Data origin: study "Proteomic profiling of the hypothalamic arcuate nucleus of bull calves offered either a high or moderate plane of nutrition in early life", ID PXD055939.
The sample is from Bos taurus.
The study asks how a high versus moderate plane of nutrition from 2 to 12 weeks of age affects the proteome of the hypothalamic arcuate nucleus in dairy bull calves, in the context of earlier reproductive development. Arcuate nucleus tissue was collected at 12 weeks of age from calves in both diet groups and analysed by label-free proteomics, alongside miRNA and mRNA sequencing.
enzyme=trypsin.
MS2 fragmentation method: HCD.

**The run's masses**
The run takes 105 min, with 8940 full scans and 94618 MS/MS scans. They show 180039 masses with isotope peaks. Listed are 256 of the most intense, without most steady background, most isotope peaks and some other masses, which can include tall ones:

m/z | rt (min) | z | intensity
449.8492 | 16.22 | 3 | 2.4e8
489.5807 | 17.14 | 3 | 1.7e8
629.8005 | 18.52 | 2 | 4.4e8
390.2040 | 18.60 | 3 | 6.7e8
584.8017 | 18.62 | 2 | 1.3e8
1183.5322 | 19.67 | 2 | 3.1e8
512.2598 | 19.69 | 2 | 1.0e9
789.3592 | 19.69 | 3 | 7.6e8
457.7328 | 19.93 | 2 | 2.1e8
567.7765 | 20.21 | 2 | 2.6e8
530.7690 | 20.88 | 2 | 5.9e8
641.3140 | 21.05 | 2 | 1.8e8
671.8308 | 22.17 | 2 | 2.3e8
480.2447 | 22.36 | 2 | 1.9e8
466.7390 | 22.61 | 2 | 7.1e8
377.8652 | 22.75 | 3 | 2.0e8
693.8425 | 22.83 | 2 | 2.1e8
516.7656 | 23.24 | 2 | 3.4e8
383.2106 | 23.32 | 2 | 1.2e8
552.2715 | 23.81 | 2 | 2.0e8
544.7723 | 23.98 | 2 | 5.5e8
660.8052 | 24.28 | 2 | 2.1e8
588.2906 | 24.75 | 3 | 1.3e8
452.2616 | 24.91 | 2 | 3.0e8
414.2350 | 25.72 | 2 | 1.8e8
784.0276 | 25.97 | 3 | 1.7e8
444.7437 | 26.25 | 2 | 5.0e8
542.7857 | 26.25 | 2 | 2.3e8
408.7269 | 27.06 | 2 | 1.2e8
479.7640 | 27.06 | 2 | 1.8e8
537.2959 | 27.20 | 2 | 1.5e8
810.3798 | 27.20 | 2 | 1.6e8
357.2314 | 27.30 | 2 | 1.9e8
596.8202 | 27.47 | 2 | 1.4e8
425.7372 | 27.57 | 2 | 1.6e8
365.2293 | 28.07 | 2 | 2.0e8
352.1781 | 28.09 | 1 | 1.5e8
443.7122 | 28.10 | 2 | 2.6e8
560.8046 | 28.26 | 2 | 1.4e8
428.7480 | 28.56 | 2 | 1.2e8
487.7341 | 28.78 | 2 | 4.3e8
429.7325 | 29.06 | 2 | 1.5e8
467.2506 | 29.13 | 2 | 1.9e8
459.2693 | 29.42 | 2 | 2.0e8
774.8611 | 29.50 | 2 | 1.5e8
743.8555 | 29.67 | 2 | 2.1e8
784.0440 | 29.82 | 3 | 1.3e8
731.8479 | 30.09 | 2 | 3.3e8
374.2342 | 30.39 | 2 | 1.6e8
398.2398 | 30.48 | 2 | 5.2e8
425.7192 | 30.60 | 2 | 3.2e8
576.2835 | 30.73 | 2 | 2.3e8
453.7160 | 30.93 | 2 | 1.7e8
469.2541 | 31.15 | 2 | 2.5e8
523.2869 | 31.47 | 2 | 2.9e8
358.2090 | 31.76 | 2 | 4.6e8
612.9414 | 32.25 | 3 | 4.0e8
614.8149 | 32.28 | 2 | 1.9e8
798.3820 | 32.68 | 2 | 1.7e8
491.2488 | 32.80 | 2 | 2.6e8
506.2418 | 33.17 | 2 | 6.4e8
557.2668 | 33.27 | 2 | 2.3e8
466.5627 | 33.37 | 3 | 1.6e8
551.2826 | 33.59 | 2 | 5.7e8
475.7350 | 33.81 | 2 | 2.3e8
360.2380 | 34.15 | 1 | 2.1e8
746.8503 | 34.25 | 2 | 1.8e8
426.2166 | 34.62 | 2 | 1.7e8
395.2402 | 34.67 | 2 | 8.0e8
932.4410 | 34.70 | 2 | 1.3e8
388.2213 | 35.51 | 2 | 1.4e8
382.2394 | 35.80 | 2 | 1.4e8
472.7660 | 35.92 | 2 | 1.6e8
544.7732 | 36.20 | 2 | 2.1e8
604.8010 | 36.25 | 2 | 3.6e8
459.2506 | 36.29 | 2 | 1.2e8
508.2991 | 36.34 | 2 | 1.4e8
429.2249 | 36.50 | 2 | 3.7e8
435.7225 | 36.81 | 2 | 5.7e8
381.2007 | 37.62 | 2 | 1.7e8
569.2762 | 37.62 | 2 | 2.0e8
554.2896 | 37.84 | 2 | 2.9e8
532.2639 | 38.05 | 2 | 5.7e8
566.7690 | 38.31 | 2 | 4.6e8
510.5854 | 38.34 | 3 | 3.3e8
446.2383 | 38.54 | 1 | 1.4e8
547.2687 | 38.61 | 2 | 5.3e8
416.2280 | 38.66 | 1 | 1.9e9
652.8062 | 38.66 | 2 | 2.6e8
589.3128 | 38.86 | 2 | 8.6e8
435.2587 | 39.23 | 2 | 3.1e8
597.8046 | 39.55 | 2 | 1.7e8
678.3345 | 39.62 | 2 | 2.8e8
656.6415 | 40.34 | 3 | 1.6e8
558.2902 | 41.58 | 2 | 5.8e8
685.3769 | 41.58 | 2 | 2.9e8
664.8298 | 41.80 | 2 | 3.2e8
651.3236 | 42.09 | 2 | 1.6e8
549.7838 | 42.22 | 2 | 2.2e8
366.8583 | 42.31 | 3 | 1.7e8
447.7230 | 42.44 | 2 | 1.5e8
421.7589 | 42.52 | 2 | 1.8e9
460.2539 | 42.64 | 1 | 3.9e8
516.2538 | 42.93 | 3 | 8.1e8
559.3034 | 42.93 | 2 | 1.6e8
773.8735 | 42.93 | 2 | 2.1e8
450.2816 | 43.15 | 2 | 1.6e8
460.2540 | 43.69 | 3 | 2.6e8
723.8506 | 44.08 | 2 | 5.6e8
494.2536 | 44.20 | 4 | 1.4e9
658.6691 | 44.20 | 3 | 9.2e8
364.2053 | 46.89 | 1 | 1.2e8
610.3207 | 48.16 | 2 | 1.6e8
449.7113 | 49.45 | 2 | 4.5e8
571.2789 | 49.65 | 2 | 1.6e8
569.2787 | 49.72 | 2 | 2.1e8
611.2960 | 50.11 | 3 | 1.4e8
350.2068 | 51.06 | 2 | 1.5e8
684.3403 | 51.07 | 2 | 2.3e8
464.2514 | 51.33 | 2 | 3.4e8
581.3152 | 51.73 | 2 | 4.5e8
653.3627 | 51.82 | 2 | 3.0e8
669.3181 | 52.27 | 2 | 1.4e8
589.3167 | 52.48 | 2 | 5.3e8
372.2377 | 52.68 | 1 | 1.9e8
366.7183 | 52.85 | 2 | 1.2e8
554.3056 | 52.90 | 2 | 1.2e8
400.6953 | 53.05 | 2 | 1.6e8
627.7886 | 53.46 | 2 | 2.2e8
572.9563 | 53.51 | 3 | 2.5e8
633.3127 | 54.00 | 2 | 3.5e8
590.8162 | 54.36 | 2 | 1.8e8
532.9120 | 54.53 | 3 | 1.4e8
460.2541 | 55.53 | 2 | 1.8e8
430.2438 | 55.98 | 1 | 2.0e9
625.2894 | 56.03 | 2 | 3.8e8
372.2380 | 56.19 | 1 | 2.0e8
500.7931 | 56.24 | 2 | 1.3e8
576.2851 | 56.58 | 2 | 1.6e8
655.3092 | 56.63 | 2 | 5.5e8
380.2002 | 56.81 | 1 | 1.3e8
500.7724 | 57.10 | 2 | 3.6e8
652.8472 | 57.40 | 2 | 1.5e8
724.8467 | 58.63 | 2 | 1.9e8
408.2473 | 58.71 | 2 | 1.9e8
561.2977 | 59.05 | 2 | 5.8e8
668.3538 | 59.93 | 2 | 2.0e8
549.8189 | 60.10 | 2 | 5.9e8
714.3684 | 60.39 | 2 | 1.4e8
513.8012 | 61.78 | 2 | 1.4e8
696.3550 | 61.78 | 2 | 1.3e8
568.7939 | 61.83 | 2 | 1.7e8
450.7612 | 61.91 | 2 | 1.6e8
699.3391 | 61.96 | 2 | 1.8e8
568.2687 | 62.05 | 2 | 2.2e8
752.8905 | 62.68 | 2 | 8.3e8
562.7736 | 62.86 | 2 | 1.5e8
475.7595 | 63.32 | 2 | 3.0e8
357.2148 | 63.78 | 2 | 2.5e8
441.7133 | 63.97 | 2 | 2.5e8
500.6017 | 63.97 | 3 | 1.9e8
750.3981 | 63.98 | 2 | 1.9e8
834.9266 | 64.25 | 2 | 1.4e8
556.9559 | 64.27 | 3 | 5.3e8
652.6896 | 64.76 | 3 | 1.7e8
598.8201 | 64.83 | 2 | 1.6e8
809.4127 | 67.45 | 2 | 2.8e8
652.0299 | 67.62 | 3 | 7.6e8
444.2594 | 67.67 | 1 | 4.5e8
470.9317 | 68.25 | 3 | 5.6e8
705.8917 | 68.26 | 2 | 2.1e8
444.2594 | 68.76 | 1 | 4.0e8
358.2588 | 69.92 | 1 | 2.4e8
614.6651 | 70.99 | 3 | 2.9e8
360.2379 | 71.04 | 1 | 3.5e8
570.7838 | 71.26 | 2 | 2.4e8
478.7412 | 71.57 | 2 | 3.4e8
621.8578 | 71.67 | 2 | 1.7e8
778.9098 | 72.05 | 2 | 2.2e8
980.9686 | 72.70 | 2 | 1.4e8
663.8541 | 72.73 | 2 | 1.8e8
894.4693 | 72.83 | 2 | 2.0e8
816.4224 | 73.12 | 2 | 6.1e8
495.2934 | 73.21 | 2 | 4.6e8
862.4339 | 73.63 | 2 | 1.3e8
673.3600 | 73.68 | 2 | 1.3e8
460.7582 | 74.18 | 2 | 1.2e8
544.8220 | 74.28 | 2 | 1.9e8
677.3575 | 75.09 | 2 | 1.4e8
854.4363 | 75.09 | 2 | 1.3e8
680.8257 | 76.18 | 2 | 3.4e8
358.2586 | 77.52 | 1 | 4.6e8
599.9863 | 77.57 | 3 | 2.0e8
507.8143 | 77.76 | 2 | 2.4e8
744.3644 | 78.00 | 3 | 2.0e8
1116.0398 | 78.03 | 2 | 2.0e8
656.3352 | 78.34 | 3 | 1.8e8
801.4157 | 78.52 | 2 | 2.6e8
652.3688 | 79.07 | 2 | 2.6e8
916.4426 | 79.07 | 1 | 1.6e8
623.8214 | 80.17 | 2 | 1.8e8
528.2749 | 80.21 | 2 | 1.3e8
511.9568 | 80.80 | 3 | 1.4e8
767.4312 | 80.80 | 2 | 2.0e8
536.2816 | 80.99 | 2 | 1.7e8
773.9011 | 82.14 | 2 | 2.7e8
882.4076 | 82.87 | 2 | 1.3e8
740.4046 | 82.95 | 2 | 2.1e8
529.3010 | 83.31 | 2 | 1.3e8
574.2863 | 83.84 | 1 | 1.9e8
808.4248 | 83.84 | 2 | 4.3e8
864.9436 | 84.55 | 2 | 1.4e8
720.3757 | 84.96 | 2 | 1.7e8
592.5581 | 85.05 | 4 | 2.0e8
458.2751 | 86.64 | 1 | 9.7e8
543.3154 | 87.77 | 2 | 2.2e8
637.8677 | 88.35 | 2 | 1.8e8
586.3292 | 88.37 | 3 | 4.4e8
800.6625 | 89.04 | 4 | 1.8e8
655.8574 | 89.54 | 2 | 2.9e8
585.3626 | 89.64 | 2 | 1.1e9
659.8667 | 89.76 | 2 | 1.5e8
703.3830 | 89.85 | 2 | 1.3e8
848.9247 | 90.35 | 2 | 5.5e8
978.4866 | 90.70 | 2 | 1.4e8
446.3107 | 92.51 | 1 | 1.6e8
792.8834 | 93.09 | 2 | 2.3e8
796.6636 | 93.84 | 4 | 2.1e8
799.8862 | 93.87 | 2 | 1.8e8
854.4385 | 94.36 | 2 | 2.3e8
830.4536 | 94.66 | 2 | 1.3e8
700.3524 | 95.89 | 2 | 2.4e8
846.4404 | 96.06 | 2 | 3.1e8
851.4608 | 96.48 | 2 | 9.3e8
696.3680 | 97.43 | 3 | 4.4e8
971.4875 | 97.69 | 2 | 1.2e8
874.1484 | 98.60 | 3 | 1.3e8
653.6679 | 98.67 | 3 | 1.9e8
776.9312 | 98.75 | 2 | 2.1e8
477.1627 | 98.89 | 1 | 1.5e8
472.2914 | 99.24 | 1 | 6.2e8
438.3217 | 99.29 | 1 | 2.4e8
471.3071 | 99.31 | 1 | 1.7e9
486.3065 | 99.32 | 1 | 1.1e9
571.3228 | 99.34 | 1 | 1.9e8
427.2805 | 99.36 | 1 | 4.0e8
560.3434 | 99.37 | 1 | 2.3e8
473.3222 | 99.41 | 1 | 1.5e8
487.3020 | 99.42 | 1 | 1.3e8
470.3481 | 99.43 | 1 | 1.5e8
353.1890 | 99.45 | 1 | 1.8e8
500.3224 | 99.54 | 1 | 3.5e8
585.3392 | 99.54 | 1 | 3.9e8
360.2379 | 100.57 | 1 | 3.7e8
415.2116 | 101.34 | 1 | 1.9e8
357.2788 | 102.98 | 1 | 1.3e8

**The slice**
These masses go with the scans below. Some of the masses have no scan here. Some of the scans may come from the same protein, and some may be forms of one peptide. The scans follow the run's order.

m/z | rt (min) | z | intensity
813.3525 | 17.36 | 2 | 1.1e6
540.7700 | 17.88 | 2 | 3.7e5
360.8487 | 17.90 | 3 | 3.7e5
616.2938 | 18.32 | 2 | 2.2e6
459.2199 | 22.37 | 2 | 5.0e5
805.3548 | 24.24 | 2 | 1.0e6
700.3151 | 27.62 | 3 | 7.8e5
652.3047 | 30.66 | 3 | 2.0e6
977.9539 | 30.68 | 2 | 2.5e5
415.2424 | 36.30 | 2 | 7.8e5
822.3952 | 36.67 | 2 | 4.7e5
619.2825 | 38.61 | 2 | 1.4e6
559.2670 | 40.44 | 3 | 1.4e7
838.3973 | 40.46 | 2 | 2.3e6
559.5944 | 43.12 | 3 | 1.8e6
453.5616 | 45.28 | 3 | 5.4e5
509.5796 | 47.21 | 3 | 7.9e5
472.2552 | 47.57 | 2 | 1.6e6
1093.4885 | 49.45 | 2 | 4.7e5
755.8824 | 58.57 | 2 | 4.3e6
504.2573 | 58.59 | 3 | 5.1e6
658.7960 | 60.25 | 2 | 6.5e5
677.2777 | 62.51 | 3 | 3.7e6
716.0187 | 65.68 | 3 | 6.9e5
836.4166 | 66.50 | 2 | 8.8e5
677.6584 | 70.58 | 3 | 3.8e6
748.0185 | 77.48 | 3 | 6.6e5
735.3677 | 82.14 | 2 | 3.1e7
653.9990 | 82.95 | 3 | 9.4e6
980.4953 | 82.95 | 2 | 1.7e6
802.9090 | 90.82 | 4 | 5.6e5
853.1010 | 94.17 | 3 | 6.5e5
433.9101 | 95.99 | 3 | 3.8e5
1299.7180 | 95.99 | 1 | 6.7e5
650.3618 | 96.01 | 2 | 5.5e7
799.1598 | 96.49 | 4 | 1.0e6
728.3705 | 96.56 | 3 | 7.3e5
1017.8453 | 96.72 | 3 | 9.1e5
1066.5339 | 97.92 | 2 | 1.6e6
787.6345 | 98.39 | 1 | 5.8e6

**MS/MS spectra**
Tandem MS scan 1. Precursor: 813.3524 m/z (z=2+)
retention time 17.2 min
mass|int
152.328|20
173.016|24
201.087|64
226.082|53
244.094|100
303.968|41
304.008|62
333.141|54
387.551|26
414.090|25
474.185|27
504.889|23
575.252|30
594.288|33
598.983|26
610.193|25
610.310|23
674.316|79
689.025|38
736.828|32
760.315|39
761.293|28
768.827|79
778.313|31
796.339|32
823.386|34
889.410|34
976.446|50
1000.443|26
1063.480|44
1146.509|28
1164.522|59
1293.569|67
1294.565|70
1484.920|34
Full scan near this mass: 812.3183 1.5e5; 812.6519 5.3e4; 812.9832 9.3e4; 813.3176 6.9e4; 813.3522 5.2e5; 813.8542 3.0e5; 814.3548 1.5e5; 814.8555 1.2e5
Potential peptides:
1. KPDSM(ox)VTNSSTENEA: confident, 99%
Annotation:
201.09 → y2-18
226.08 → EN-18 internal
244.09 → EN internal
333.14 → y3
474.19 → TENE internal
575.25 → b5
674.32 → b6
760.32 → b14-17^2+
768.83 → b14^2+
889.41 → b8
976.45 → b9
1063.48 → b10
1146.51 → b11-18
1164.52 → b11
1293.57 → b12
1294.57 → b12 iso1

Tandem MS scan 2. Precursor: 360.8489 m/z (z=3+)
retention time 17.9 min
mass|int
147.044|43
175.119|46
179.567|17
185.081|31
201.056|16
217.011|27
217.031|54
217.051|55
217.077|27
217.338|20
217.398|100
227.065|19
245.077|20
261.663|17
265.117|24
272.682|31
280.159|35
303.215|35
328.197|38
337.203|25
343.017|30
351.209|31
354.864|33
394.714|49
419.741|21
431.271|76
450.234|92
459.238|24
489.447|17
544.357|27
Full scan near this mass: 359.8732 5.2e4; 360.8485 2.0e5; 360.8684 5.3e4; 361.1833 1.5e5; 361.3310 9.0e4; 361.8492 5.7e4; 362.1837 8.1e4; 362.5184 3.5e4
Potential peptides:
1. YEDEIQKR: confident, 99%
Annotation:
175.12 → y1
227.07 → ED-18 internal
245.08 → ED internal
265.12 → a2
272.68 → y4^2+
303.22 → y2
328.20 → y5-18^2+
337.20 → y5^2+
394.71 → y6^2+
431.27 → y3
450.23 → y7-18^2+
459.24 → y7^2+
544.36 → y4

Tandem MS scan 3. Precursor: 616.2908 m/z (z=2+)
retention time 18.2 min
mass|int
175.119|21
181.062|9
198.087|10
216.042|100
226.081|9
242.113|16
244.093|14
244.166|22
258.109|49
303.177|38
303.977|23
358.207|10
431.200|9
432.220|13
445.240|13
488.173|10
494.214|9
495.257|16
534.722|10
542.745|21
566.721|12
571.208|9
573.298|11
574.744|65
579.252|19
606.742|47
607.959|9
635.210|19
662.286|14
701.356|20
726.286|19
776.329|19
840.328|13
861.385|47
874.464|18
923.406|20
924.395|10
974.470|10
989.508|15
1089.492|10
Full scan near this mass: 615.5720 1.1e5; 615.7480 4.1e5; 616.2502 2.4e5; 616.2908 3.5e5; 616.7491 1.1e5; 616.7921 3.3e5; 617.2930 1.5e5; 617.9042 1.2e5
Potential peptides:
1. AADLC(cam)QQSNPK: confident, 99%
Annotation:
244.17 → y2
258.11 → b3
358.21 → y3
431.20 → y7^2+
445.24 → y4
573.30 → y5
701.36 → y6
861.39 → y7
974.47 → y8
1089.49 → y9

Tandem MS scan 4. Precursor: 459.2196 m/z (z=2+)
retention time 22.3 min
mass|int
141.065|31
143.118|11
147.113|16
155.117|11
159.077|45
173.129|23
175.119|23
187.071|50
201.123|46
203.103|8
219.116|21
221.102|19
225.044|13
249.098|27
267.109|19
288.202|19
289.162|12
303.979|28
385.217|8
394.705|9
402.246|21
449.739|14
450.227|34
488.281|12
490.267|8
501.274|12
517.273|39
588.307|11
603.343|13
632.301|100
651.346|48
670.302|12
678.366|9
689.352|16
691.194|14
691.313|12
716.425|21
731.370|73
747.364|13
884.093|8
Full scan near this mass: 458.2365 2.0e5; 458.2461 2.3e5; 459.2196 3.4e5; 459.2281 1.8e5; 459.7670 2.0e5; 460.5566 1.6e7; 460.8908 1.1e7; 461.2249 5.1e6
Potential peptides:
1. GEVDDLNR: confident, 99%
Annotation:
159.08 → a2
175.12 → y1
187.07 → b2
289.16 → y2
385.22 → y3-17
402.25 → y3
517.27 → y4
632.30 → y5
731.37 → y6

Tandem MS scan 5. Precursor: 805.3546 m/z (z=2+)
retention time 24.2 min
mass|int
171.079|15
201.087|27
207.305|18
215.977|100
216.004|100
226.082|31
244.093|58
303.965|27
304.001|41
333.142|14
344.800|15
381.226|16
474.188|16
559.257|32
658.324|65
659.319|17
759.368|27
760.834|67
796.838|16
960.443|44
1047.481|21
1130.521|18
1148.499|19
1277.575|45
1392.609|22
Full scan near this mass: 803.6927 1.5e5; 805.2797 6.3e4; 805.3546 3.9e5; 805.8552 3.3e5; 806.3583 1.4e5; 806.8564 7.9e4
Against scan 1, the neutral mass is about 16.00 Da lighter. Shared peaks include scan 1's y3. Shifted by that mass: scan 1's b5 to 559.26, b6 to 658.32, b9 to 960.44, b10 to 1047.48, b12 to 1277.58.
Potential peptides:
1. KPDSMVTNSSTENEA: confident, 99%
Annotation:
201.09 → y2-18
226.08 → EN-18 internal
244.09 → EN internal
333.14 → y3
474.19 → TENE internal
559.26 → b5
658.32 → b6
759.37 → b7
760.83 → b14^2+
796.84 → precursor-17^2+
960.44 → b9
1047.48 → b10
1130.52 → b11-18
1277.58 → b12

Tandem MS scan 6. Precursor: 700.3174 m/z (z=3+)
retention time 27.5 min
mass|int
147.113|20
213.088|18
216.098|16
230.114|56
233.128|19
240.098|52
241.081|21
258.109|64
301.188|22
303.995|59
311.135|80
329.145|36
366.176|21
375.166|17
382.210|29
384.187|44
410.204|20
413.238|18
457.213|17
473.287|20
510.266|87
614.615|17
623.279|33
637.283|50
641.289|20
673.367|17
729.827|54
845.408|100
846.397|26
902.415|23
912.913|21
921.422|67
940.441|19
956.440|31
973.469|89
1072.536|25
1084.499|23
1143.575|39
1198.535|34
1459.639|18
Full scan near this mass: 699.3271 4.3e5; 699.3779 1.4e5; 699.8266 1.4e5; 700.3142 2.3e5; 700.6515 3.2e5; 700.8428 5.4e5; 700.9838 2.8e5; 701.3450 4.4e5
Potential peptides:
1. QEPGTQPYNGSEDSVPEHK: fairly confident, 90%
Annotation:
147.11 → y1
230.11 → a2
240.10 → b2-18
241.08 → b2-17
258.11 → b2
375.17 → PYN internal
384.19 → PGTQ internal
510.27 → y4
614.62 → y17^3+
623.28 → b6-18
641.29 → b6
729.83 → y13^2+
912.91 → y17-17^2+
921.42 → y17^2+
940.44 → y8
1084.50 → y10
1198.54 → y11
Probable second peptide in the scan: EQAVQGDAEGLQR, charge 2, m/z 700.84; its peaks: b3 329.15, y4 473.29, y6 673.37, y8 845.41, y9 973.47, y10 1072.54, y11 1143.58

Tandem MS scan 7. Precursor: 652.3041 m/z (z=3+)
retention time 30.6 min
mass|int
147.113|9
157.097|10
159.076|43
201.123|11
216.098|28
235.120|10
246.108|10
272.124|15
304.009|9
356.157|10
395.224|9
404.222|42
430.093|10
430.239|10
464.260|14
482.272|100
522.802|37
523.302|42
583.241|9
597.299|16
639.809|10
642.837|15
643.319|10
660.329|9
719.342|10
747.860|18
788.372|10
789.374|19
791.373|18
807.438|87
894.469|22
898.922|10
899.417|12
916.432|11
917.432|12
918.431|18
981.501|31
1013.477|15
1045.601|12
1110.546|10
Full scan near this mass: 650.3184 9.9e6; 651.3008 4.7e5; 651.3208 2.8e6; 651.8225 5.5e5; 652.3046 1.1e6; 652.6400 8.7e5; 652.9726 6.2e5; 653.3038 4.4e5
Potential peptides:
1. SASQSGPETESSPLDPHTK: confident, 99%
Annotation:
147.11 → y1
159.08 → b2
216.10 → SQ internal
235.12 → PH internal
246.11 → b3
272.12 → SSP internal
356.16 → b4-18
404.22 → y7^2+
464.26 → y4-18
482.27 → y4
597.30 → y5
719.34 → y13^2+
747.86 → y14^2+
791.37 → y15^2+
807.44 → y7
894.47 → y8
898.92 → y17^2+
899.42 → y17^2+ iso1
981.50 → y9
1110.55 → y10

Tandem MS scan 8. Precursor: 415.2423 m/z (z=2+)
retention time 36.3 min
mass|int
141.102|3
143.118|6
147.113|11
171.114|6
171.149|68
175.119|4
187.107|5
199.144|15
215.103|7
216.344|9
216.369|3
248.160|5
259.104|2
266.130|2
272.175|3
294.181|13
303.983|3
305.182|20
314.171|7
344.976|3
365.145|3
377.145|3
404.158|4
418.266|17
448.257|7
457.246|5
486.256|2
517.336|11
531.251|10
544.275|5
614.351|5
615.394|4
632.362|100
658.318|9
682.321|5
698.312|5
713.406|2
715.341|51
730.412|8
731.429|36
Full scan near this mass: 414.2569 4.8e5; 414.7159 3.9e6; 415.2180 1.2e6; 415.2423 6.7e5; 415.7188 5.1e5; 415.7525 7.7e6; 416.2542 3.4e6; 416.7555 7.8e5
Potential peptides:
1. VDQNLLK: doubtful, 35%
2. VDINLQK: doubtful, 25%
Annotation (top candidate):
147.11 → y1
187.11 → a2
215.10 → b2
615.39 → y5
730.41 → y6
Probable second peptide in the scan: IGNSYFK, charge 2, m/z 414.72; its peaks: b2 171.11, y2 294.18, y3 457.25, y4 544.28, y5 658.32, b6 682.32, y6 715.34

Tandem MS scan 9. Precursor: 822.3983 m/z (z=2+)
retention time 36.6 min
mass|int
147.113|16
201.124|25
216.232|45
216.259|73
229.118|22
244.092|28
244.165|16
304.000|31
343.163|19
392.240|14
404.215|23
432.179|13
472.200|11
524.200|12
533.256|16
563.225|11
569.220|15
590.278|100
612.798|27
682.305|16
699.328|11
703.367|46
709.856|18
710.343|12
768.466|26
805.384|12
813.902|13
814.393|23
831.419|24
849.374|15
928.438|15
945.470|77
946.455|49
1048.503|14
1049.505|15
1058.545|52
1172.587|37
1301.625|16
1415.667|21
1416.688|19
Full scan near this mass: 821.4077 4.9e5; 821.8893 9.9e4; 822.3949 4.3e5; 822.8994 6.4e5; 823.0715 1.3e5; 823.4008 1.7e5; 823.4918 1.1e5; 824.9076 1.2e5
Potential peptides:
1. VENENLNQLGEQEK: confident, 99%
Annotation:
147.11 → y1
201.12 → a2
229.12 → b2
244.09 → EN internal
343.16 → b3
404.22 → y3
472.20 → b4
533.26 → y4
569.22 → b5-17
590.28 → y5
682.31 → b6-17
699.33 → b6
703.37 → y6
814.39 → y7-17
831.42 → y7
928.44 → y8-17
945.47 → y8
1058.55 → y9
1172.59 → y10
1301.63 → y11
1415.67 → y12

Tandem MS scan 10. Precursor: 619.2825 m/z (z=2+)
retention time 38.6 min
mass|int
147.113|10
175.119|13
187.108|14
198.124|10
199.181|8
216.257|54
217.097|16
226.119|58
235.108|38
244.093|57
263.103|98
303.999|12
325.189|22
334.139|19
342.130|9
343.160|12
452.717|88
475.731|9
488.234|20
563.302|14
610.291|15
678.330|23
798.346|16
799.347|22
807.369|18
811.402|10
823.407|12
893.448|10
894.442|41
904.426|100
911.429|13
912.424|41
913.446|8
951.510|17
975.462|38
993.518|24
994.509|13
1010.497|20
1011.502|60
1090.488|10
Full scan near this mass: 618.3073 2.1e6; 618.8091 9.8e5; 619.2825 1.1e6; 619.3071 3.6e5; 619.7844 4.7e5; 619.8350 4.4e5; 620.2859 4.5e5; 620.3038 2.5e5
Potential peptides:
1. FDAPEDSSLEK: confident, 99%
Annotation:
147.11 → y1
235.11 → a2
263.10 → b2
334.14 → b3
342.13 → PED internal
452.72 → y8^2+
488.23 → y9^2+
563.30 → y5
678.33 → y6
807.37 → y7
904.43 → y8
975.46 → y9
1090.49 → y10

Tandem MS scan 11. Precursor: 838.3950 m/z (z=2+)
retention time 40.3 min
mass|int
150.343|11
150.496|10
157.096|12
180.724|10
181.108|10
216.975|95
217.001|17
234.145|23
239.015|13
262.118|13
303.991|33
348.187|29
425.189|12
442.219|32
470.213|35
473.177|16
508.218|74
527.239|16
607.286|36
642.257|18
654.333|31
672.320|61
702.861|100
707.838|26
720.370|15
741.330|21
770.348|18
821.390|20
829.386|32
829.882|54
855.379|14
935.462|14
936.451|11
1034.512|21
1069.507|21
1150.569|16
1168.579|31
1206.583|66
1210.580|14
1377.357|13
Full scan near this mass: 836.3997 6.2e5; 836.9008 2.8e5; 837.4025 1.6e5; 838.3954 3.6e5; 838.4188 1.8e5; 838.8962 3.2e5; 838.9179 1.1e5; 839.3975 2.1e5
Potential peptides:
1. FNAHGDVNTIVC(cam)NSK: confident, 99%
Annotation:
234.15 → y2
262.12 → b2
348.19 → y3
442.22 → a4
470.21 → b4
508.22 → y4
527.24 → b5
607.29 → y5
642.26 → b6
672.32 → y12^2+
707.84 → y13^2+
720.37 → y6
741.33 → b7
829.39 → precursor-18^2+
829.88 → precursor-17^2+
855.38 → b8
935.46 → y8
1069.51 → b10
1150.57 → b11-18
1168.58 → b11
1206.58 → y11

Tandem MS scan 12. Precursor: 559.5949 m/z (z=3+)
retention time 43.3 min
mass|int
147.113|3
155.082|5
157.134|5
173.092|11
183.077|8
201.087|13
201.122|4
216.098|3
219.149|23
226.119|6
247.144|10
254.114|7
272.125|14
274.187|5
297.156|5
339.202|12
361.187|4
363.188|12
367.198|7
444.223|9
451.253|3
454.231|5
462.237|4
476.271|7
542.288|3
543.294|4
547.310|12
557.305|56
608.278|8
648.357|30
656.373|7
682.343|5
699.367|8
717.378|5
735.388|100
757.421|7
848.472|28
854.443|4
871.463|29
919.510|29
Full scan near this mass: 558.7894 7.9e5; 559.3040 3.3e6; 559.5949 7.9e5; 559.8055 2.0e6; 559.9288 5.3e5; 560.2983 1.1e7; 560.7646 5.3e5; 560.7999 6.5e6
Potential peptides: not identified

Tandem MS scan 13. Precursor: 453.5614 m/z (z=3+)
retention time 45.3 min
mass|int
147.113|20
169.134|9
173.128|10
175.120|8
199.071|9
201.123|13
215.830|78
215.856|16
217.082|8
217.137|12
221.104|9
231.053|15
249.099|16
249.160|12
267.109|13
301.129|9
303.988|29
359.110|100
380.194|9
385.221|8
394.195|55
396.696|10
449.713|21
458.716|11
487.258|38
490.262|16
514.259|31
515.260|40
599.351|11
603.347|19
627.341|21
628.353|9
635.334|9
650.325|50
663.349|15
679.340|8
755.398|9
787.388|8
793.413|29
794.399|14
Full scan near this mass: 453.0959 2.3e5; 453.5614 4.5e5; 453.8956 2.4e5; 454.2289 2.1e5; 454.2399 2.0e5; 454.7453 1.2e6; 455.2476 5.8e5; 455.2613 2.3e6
Potential peptides:
1. ESLLEHYGGTPR: confident, 99%
Annotation:
175.12 → y1
199.07 → b2-18
217.08 → b2
380.19 → LEH internal
394.20 → y7^2+
449.71 → y8-18^2+
458.72 → y8^2+
487.26 → y5
515.26 → y9^2+
650.33 → y6
787.39 → y7

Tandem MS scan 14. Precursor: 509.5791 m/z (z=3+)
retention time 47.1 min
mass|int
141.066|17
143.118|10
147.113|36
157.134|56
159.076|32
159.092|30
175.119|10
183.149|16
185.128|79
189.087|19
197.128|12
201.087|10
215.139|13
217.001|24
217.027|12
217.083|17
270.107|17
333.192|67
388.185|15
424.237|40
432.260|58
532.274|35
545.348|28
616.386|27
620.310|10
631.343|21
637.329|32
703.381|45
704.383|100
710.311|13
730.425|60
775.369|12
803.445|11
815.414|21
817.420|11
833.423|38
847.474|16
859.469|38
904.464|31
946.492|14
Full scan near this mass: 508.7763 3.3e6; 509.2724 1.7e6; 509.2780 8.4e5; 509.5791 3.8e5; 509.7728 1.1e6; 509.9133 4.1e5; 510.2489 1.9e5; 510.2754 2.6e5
Potential peptides:
1. LHSDEQWVEVER: fairly confident, 85%
Annotation:
159.09 → W immonium
175.12 → y1
532.27 → y4
631.34 → y5
710.31 → b6
817.42 → y6
Probable second peptide in the scan: ASENAIVWK, charge 2, m/z 509.27; its peaks: y1 147.11, b2 159.08, y2 333.19, y3 432.26, y4 545.35, y5 616.39, y6 730.43, y7 859.47

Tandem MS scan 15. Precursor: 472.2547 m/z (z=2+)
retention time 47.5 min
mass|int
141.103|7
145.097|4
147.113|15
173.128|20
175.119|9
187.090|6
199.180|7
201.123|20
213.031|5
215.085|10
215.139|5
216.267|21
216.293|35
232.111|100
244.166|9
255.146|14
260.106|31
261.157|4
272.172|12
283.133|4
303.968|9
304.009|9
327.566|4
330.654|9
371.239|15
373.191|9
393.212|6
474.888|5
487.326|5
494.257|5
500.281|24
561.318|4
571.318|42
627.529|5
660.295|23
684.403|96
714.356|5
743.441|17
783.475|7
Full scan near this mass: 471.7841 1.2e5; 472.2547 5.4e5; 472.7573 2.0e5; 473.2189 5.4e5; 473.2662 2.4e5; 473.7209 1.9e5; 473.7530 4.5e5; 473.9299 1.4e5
Potential peptides:
1. C(cam)VLAEVPR: confident, 99%
Annotation:
175.12 → y1
232.11 → a2
255.15 → y2-17
260.11 → b2
272.17 → y2
371.24 → y3
373.19 → b3
500.28 → y4
571.32 → y5
684.40 → y6
783.48 → y7

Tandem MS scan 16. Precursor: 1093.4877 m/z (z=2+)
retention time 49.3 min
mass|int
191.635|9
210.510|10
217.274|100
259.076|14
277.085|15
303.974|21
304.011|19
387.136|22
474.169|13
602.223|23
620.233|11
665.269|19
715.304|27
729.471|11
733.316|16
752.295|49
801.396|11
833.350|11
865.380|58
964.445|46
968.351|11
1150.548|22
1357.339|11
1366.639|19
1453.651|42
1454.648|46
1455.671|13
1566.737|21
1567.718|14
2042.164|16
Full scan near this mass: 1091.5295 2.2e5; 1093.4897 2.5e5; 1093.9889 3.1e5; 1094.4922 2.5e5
Potential peptides:
1. EM(ox)QSQISDTSVVLSM(ox)DNNR: confident, 99%
Annotation:
259.08 → b2-18
277.09 → b2
602.22 → b5-18
620.23 → b5
665.27 → y5
715.30 → b6-18
733.32 → b6
752.30 → y6
865.38 → y7
964.45 → y8
1150.55 → y10
1453.65 → y13
1454.65 → y13 iso1
1566.74 → y14

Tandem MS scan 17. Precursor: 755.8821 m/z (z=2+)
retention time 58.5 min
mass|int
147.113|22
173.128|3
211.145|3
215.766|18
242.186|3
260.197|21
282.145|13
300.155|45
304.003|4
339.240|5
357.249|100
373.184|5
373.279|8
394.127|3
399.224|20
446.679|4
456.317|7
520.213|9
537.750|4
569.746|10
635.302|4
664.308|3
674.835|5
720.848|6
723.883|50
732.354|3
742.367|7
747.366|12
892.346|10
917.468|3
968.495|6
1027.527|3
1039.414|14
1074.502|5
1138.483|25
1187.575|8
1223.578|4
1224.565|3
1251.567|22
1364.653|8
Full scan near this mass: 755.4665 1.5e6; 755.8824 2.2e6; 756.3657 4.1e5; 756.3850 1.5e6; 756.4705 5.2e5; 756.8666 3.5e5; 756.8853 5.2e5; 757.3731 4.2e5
Potential peptides:
1. RTDM(ox)ENEFVIIK: confident, 99%
Annotation:
147.11 → y1
242.19 → y2-18
260.20 → y2
373.18 → b3
373.28 → y3
446.68 → b7^2+
569.75 → b9^2+
723.88 → precursor-64^2+
747.37 → precursor-17^2+
892.35 → b7
1039.41 → b8
1138.48 → b9
1187.58 → b10-64
1223.58 → a10
1251.57 → b10
1364.65 → b11

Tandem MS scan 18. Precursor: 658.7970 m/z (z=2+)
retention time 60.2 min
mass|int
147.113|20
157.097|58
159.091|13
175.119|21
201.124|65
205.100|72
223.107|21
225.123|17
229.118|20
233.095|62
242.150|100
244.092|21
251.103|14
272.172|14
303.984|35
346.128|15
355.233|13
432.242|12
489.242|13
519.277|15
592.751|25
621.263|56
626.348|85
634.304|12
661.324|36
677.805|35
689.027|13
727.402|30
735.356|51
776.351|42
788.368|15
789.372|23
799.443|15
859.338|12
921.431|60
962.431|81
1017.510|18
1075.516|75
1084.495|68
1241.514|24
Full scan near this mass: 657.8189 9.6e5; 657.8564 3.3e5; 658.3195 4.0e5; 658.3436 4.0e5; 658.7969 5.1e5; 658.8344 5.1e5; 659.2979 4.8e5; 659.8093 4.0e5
Potential peptides:
1. TMYWTDSGLDK: confident, 99%
Annotation:
147.11 → y1
159.09 → W immonium
205.10 → a2
233.10 → b2
432.24 → y4
519.28 → y5
634.30 → y6
735.36 → y7
921.43 → y8
1084.50 → y9
Probable second peptide in the scan: LQIWDTAGQER, charge 2, m/z 658.83; its peaks: y1 175.12, b2 242.15, b3 355.23, y4 489.24, y6 661.32, y7 776.35, y8 962.43, y9 1075.52

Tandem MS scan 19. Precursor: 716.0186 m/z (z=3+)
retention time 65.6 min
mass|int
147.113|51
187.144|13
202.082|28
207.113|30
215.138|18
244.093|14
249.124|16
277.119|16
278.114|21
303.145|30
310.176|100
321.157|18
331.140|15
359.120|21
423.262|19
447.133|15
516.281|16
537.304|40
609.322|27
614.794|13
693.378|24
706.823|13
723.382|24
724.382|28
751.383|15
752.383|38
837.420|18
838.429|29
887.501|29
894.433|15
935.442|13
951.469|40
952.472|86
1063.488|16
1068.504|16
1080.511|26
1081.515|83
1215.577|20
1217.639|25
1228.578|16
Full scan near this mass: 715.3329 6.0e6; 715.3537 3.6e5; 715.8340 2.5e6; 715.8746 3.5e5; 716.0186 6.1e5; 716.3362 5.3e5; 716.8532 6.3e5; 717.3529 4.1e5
Potential peptides:
1. YNADISTYPLENAPIGHNR via the M+1 peak: tentative, 60%
2. PKC(cam)GRMISFSSGGENPHGVK via the M+1 peak: doubtful, 10%
Annotation (top candidate):
278.11 → b2
321.16 → a3
331.14 → b3-18
609.32 → y11^2+
693.38 → y6
1217.64 → y11

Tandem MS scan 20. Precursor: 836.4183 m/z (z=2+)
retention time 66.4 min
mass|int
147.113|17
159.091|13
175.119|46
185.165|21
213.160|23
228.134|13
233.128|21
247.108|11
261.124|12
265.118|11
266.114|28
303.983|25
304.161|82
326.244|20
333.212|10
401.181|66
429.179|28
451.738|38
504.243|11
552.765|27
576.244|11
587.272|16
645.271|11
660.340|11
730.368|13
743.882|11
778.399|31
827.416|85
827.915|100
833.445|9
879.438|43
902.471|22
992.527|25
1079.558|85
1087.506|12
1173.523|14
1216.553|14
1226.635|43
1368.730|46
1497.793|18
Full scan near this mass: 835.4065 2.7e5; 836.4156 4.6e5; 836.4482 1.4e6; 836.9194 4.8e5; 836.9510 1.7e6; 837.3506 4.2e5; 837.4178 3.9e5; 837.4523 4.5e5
Potential peptides:
1. QGPYFSLTSTEQSVK: confident, 99%
Annotation:
147.11 → y1
233.13 → PY-28 internal
261.12 → PY internal
266.11 → b3-17
333.21 → y3
429.18 → b4-17
576.24 → b5-17
743.88 → y13^2+
778.40 → y7
827.42 → precursor-18^2+
827.92 → precursor-17^2+
879.44 → y8
992.53 → y9
1079.56 → y10
1226.64 → y11

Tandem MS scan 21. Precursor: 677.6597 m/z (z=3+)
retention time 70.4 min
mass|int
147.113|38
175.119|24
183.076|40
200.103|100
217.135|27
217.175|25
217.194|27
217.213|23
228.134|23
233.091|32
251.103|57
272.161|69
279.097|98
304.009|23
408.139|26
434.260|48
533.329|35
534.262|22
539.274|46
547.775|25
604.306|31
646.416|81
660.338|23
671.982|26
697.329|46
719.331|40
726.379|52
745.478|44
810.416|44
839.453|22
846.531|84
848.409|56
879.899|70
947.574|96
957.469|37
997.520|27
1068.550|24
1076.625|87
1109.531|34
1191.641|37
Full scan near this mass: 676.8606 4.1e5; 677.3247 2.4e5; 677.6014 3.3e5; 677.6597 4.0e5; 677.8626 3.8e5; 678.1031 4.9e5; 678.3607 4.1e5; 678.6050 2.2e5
Potential peptides:
1. QPLQFHVFDAEDGSTSPR: tentative, 60%
Annotation:
175.12 → y1
547.78 → b9-18^2+
604.31 → y6
671.98 → precursor-17^3+
719.33 → y7
997.52 → b8

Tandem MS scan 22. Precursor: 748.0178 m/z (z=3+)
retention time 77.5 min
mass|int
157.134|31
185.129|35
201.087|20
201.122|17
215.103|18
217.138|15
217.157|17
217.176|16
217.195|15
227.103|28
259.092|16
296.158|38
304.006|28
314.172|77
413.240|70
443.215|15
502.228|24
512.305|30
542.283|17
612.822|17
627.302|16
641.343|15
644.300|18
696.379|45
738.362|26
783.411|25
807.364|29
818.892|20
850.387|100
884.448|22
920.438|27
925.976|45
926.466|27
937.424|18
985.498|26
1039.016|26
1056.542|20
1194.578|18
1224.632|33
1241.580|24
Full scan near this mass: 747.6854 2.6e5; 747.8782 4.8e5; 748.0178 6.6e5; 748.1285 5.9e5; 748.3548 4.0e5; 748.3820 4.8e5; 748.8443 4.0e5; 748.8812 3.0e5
Potential peptides:
1. LAEEVPM(ox)DVASYLYTGDSHK via the M+1 peak: leaning, 75%
2. LAEEVP(ox)MDVASYLYTGDSHK via the M+1 peak: doubtful, 15%
Annotation (top candidate):
157.13 → a2
185.13 → b2
296.16 → b3-18
314.17 → b3
443.22 → b4
542.28 → b5
644.30 → y6
807.36 → y7
850.39 → y15^2+
1241.58 → y11

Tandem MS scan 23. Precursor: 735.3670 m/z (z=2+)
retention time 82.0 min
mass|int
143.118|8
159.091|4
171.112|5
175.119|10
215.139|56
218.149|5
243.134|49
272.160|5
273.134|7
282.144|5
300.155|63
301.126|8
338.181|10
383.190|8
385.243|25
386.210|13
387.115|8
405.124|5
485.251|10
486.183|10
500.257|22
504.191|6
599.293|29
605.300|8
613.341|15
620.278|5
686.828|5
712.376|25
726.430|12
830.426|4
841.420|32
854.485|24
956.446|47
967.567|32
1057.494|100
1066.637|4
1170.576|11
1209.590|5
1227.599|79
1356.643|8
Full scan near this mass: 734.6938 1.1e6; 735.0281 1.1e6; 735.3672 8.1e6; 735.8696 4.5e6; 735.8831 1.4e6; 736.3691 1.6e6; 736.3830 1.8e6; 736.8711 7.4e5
Potential peptides:
1. LEGLTDEINFYR: confident, 99%
Annotation:
143.12 → GL-28 internal
171.11 → GL internal
175.12 → y1
215.14 → a2
243.13 → b2
272.16 → a3
282.14 → b3-18
300.16 → b3
338.18 → y2
485.25 → y3
599.29 → y4
605.30 → y10-18^2+
712.38 → y5
841.42 → y6
956.45 → y7
1057.49 → y8
1170.58 → y9
1209.59 → y10-18
1227.60 → y10
1356.64 → y11

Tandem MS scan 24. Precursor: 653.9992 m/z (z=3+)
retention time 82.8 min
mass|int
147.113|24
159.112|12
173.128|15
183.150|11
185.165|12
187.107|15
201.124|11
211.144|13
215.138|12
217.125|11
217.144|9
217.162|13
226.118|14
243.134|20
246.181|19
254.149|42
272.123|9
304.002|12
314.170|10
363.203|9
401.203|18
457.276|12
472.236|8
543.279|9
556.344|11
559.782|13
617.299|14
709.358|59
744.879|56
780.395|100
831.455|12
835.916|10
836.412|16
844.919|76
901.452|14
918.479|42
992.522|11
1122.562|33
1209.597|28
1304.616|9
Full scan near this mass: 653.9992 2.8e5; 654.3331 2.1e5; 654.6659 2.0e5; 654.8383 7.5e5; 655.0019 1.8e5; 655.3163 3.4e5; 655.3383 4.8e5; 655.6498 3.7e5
Potential peptides:
1. ASLEAAIADAEQRGEMAVK: confident, 99%
Annotation:
147.11 → y1
159.11 → y3^2+
173.13 → SL-28 internal
201.12 → SL internal
215.14 → LE-28 internal
243.13 → LE internal
246.18 → y2
254.15 → b3-18
272.12 → EAA internal
314.17 → LEA internal
401.20 → b4
472.24 → b5
543.28 → b6
559.78 → y10^2+
617.30 → y11^2+
709.36 → y13^2+
744.88 → y14^2+
780.40 → y15^2+
835.92 → y16-18^2+
836.41 → y16-17^2+
844.92 → y16^2+
901.45 → y17^2+
918.48 → y8
1304.62 → y12

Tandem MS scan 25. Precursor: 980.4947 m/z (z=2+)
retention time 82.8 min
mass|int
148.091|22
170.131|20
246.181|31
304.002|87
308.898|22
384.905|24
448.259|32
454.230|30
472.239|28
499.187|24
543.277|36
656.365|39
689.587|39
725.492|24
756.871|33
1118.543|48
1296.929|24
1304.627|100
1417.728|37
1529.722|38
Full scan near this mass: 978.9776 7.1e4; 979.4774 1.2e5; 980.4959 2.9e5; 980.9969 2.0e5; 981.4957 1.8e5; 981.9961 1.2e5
The same neutral mass as scan 24, in a different charge state and at about the same time. Shared peaks include that scan's b5, b6, y2 and y12.
Potential peptides:
1. ASLEAAIADAEQRGEMAVK: fairly confident, 90%
Annotation:
246.18 → y2
448.26 → y4
454.23 → b5-18
472.24 → b5
543.28 → b6
656.37 → b7
756.87 → b15^2+
1118.54 → y10
1304.63 → y12
1417.73 → y13

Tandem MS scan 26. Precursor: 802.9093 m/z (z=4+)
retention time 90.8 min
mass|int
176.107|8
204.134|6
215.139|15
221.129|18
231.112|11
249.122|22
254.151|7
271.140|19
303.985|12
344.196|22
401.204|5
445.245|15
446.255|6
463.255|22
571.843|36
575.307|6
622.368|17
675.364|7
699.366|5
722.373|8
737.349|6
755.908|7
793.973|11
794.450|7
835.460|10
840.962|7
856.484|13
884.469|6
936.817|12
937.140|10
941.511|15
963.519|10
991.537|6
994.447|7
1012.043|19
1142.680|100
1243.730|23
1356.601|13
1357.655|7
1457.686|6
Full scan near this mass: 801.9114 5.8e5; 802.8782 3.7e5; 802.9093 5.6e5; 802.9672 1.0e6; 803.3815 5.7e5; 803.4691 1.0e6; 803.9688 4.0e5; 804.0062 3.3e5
Potential peptides:
1. ASLEPGAEPEM(ox)VVNSGLISPEGLAIDHFRR via the M+1 peak: doubtful, 30%
2. ASLEP(ox)GAEPEMVVNSGLISPEGLAIDHFRR via the M+1 peak: doubtful, 25%
3. ASLEPGAEP(ox)EMVVNSGLISPEGLAIDHFRR via the M+1 peak: doubtful, 5%
Annotation (top candidate):
254.15 → b3-18
401.20 → b4
699.37 → y12^2+
737.35 → b8-18
755.91 → y13^2+
840.96 → y15^2+
884.47 → y16^2+
941.51 → y17^2+

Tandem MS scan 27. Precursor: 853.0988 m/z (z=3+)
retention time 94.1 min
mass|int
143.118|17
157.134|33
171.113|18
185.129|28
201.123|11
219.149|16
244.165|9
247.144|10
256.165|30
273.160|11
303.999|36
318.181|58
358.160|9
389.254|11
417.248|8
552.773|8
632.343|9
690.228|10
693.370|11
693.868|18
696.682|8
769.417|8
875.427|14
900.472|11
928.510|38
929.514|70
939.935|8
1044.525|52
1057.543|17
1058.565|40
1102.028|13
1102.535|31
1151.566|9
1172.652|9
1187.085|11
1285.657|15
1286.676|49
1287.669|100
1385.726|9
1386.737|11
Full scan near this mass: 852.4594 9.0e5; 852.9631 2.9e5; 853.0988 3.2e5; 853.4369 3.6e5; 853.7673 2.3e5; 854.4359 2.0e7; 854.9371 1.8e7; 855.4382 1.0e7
Potential peptides:
1. AIAVDPIQGNLYWTDWNREAPK: fairly confident, 90%
Annotation:
157.13 → a2
185.13 → b2
244.17 → y2
256.17 → b3
875.43 → y14^2+
900.47 → y7
1044.53 → y17^2+
1057.54 → b18^2+
1102.03 → y18^2+
1102.54 → y18^2+ iso1
1151.57 → y19^2+
1187.09 → y20^2+

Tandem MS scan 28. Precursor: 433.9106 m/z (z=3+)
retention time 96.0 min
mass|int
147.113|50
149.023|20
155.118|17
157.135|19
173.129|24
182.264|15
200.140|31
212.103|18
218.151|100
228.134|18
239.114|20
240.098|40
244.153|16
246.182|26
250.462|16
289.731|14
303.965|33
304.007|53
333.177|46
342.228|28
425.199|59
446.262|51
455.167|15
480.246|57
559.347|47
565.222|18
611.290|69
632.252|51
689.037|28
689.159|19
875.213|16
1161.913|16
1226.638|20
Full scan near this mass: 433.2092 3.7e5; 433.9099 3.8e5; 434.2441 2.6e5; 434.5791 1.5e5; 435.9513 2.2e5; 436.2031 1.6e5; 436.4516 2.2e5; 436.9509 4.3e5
Potential peptides:
1. NLDLDGIIAEVK: fairly confident, 90%
Annotation:
147.11 → y1
200.14 → a2
228.13 → b2
246.18 → y2
446.26 → y4
559.35 → y5

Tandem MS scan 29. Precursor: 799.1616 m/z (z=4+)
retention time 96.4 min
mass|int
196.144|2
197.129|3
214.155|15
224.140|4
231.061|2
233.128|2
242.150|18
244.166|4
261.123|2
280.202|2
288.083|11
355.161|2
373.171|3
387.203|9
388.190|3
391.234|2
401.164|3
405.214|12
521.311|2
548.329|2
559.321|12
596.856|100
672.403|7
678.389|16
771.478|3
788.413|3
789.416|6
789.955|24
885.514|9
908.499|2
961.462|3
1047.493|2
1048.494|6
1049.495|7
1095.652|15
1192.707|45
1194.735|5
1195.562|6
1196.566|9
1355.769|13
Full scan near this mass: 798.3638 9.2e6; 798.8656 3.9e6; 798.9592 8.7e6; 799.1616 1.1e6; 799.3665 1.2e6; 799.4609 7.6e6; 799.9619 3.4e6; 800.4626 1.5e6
Potential peptides: none found

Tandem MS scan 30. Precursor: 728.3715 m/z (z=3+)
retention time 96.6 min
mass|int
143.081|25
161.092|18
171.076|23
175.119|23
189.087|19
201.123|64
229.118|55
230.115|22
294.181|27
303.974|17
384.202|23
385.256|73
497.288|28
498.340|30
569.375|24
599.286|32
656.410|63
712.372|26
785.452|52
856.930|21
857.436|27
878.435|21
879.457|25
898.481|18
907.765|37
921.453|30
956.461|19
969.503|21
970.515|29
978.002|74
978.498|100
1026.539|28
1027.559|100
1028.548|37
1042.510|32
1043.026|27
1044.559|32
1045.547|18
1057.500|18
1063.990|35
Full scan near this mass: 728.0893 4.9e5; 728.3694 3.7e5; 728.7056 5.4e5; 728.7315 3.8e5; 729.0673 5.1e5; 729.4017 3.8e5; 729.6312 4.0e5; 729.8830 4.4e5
Relative to scan 23, the neutral mass is about 713.37 Da heavier. Shared peaks include scan 23's y1, y4, y5, y7 and y8.
Potential peptides:
1. VELESRLEGLTDEINFYR: confident, 99%
Annotation:
175.12 → y1
201.12 → a2
229.12 → b2
599.29 → y4
712.37 → y5
856.93 → y14^2+
857.44 → y14^2+ iso1
921.45 → y15^2+
956.46 → y7
969.50 → y16-17^2+
978.00 → y16^2+
978.50 → y16^2+ iso1
1042.51 → y17^2+
1057.50 → y8

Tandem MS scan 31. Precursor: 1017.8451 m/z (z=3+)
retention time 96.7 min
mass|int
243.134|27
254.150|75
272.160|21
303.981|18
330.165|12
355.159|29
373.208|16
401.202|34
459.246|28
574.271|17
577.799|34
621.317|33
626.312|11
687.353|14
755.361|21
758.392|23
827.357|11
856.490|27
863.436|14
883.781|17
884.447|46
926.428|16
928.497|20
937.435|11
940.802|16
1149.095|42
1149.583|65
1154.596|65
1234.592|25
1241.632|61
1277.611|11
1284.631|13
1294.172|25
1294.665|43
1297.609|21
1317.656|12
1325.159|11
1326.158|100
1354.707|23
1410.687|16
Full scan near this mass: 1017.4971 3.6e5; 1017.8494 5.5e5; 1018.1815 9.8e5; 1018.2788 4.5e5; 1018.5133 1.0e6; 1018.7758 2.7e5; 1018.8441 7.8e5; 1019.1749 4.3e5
Potential peptides:
1. ASLEPGAEPEM(ox)VVNSGLISPEGLAIDHFR: confident, 99%
Annotation:
243.13 → LE internal
254.15 → b3-18
272.16 → b3
330.17 → SLE internal
355.16 → EPGA internal
373.21 → a4
401.20 → b4
459.25 → y3
574.27 → y4
577.80 → y10^2+
621.32 → y11^2+
626.31 → b7
687.35 → y5
755.36 → b8
758.39 → y6
863.44 → y16^2+
928.50 → y8
1149.10 → y21^2+
1154.60 → y10
1241.63 → y11
1317.66 → y25-17^2+
1326.16 → y25^2+
1354.71 → y12

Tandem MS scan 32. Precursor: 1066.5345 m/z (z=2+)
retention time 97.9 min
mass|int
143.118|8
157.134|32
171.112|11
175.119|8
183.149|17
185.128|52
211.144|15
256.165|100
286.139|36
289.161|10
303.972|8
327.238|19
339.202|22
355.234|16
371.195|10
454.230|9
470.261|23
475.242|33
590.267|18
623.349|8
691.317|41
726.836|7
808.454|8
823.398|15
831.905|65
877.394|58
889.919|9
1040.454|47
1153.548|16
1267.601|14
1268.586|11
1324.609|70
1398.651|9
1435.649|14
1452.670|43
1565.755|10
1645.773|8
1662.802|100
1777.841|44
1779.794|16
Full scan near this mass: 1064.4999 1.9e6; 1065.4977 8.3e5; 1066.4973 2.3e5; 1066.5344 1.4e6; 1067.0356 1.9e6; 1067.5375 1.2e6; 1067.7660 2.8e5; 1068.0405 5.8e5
Relative to scan 27, the neutral mass is about 425.22 Da lighter. The peaks in common include that scan's b2 and b3. Shifted by that mass, divided by the ion's charge: scan 27's y7 to 475.24 (y3 here), y17^2+ to 831.91 (y13^2+ here).
Potential peptides:
1. AIAVDPIQGNLYWTDWNR: confident, 99%
Annotation:
143.12 → AV-28 internal
157.13 → a2
171.11 → AV internal
175.12 → y1
183.15 → PI-28 internal
185.13 → b2
211.14 → PI internal
256.17 → b3
286.14 → AVD internal
289.16 → y2
327.24 → a4
339.20 → PIQ internal
355.23 → b4
454.23 → DPIQ internal
470.26 → b5
475.24 → y3
590.27 → y4
623.35 → PIQGNL internal
691.32 → y5
726.84 → y11^2+
808.45 → b8
823.40 → y13-17^2+
831.91 → y13^2+
877.39 → y6
1040.45 → y7
1153.55 → y8
1324.61 → y10
1435.65 → y11-17
1452.67 → y11
1565.76 → y12
1645.77 → y13-17
1662.80 → y13
1777.84 → y14

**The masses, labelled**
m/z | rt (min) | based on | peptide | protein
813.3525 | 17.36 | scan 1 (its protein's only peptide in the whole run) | KPDSM(ox)VTNSSTENEA | DYNC1LI2 (rests on one peptide)
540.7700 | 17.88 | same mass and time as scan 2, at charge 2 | YEDEIQKR | KRT8 (or a close relative)
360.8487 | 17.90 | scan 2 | YEDEIQKR | KRT8 (or a close relative)
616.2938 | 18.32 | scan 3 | AADLC(cam)QQSNPK | GPR158
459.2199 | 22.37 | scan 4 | GEVDDLNR | NID2
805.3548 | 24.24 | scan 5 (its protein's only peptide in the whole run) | KPDSMVTNSSTENEA | DYNC1LI2 (rests on one peptide)
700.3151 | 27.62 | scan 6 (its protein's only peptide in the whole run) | QEPGTQPYNGSEDSVPEHK | SLC26A11 (rests on one peptide)
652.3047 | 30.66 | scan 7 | SASQSGPETESSPLDPHTK | NID2
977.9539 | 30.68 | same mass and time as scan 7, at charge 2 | SASQSGPETESSPLDPHTK | NID2
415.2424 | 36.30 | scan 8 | VDQNLLK (only a guess) | -
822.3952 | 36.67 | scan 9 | VENENLNQLGEQEK | GPR158
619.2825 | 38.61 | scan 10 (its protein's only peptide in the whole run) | FDAPEDSSLEK | SDHAF4 (rests on one peptide)
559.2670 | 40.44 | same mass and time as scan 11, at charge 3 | FNAHGDVNTIVC(cam)NSK | LGALS1
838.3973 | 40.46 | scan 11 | FNAHGDVNTIVC(cam)NSK | LGALS1
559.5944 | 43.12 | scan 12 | no label | -
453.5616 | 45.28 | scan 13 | ESLLEHYGGTPR | NID2
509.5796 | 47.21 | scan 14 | LHSDEQWVEVER | CPNE6
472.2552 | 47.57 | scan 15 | C(cam)VLAEVPR | CPNE6
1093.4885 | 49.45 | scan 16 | EM(ox)QSQISDTSVVLSM(ox)DNNR | a variant or close relative of KRT8
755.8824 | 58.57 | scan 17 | RTDM(ox)ENEFVIIK | KRT8 (or a close relative)
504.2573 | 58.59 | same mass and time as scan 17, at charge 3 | RTDM(ox)ENEFVIIK | KRT8 (or a close relative)
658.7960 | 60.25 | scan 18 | TMYWTDSGLDK | NID2
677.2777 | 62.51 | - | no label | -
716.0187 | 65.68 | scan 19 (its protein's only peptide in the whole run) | YNADISTYPLENAPIGHNR via the M+1 peak (uncertain) | TYRP1, if the peptide is right (rests on one peptide)
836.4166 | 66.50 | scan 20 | QGPYFSLTSTEQSVK | NID2
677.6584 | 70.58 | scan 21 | QPLQFHVFDAEDGSTSPR (uncertain) | CPNE6, if the peptide is right
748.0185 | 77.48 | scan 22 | LAEEVPM(ox)DVASYLYTGDSHK via the M+1 peak (site uncertain) | GPR158
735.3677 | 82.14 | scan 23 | LEGLTDEINFYR | KRT8 (or a close relative)
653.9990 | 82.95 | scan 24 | ASLEAAIADAEQRGEMAVK | KRT8 (or a close relative)
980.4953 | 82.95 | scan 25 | ASLEAAIADAEQRGEMAVK | KRT8 (or a close relative)
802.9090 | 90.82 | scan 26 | ASLEPGAEPEM(ox)VVNSGLISPEGLAIDHFRR via the M+1 peak (only a guess) | NID2, if the peptide is right
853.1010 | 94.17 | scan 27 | AIAVDPIQGNLYWTDWNREAPK | NID2
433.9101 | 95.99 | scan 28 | NLDLDGIIAEVK | KRT8 (or a close relative)
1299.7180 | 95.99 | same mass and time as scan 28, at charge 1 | NLDLDGIIAEVK | KRT8 (or a close relative)
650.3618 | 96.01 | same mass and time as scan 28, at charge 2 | NLDLDGIIAEVK | KRT8 (or a close relative)
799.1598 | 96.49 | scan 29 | no label | -
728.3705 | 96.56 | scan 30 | VELESRLEGLTDEINFYR | KRT8 (or a close relative)
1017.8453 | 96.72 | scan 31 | ASLEPGAEPEM(ox)VVNSGLISPEGLAIDHFR | NID2
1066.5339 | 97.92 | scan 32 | AIAVDPIQGNLYWTDWNR | NID2
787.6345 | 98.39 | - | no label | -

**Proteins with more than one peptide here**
- Scans 2, 16, 17, 23, 24, 25, 28 and 30: 7 peptides of Keratin, type II cytoskeletal 8 (KRT8, P05786) or of its close relatives.
- Scans 3, 9 and 22: 3 peptides of Metabotropic glycine receptor (GPR158, E1BBQ2). These scans cover residues 74-93, 1055-1065 and 1130-1143 of its 1216 residues.
- Scans 4, 7, 13, 18, 20, 27, 31 and 32: 8 peptides of Nidogen-2 (NID2, A7E306). These scans cover residues 231-253, 366-384, 955-966, 1100-1128, 1130-1140 and 1164-1185 of its 1305 residues. Scan 26 may belong here too.
- Scans 14 and 15: 2 peptides of Copine-6 (CPNE6, Q2KHY1). These scans cover residues 48-59 and 521-528 of its 557 residues. Scan 21 may belong here too.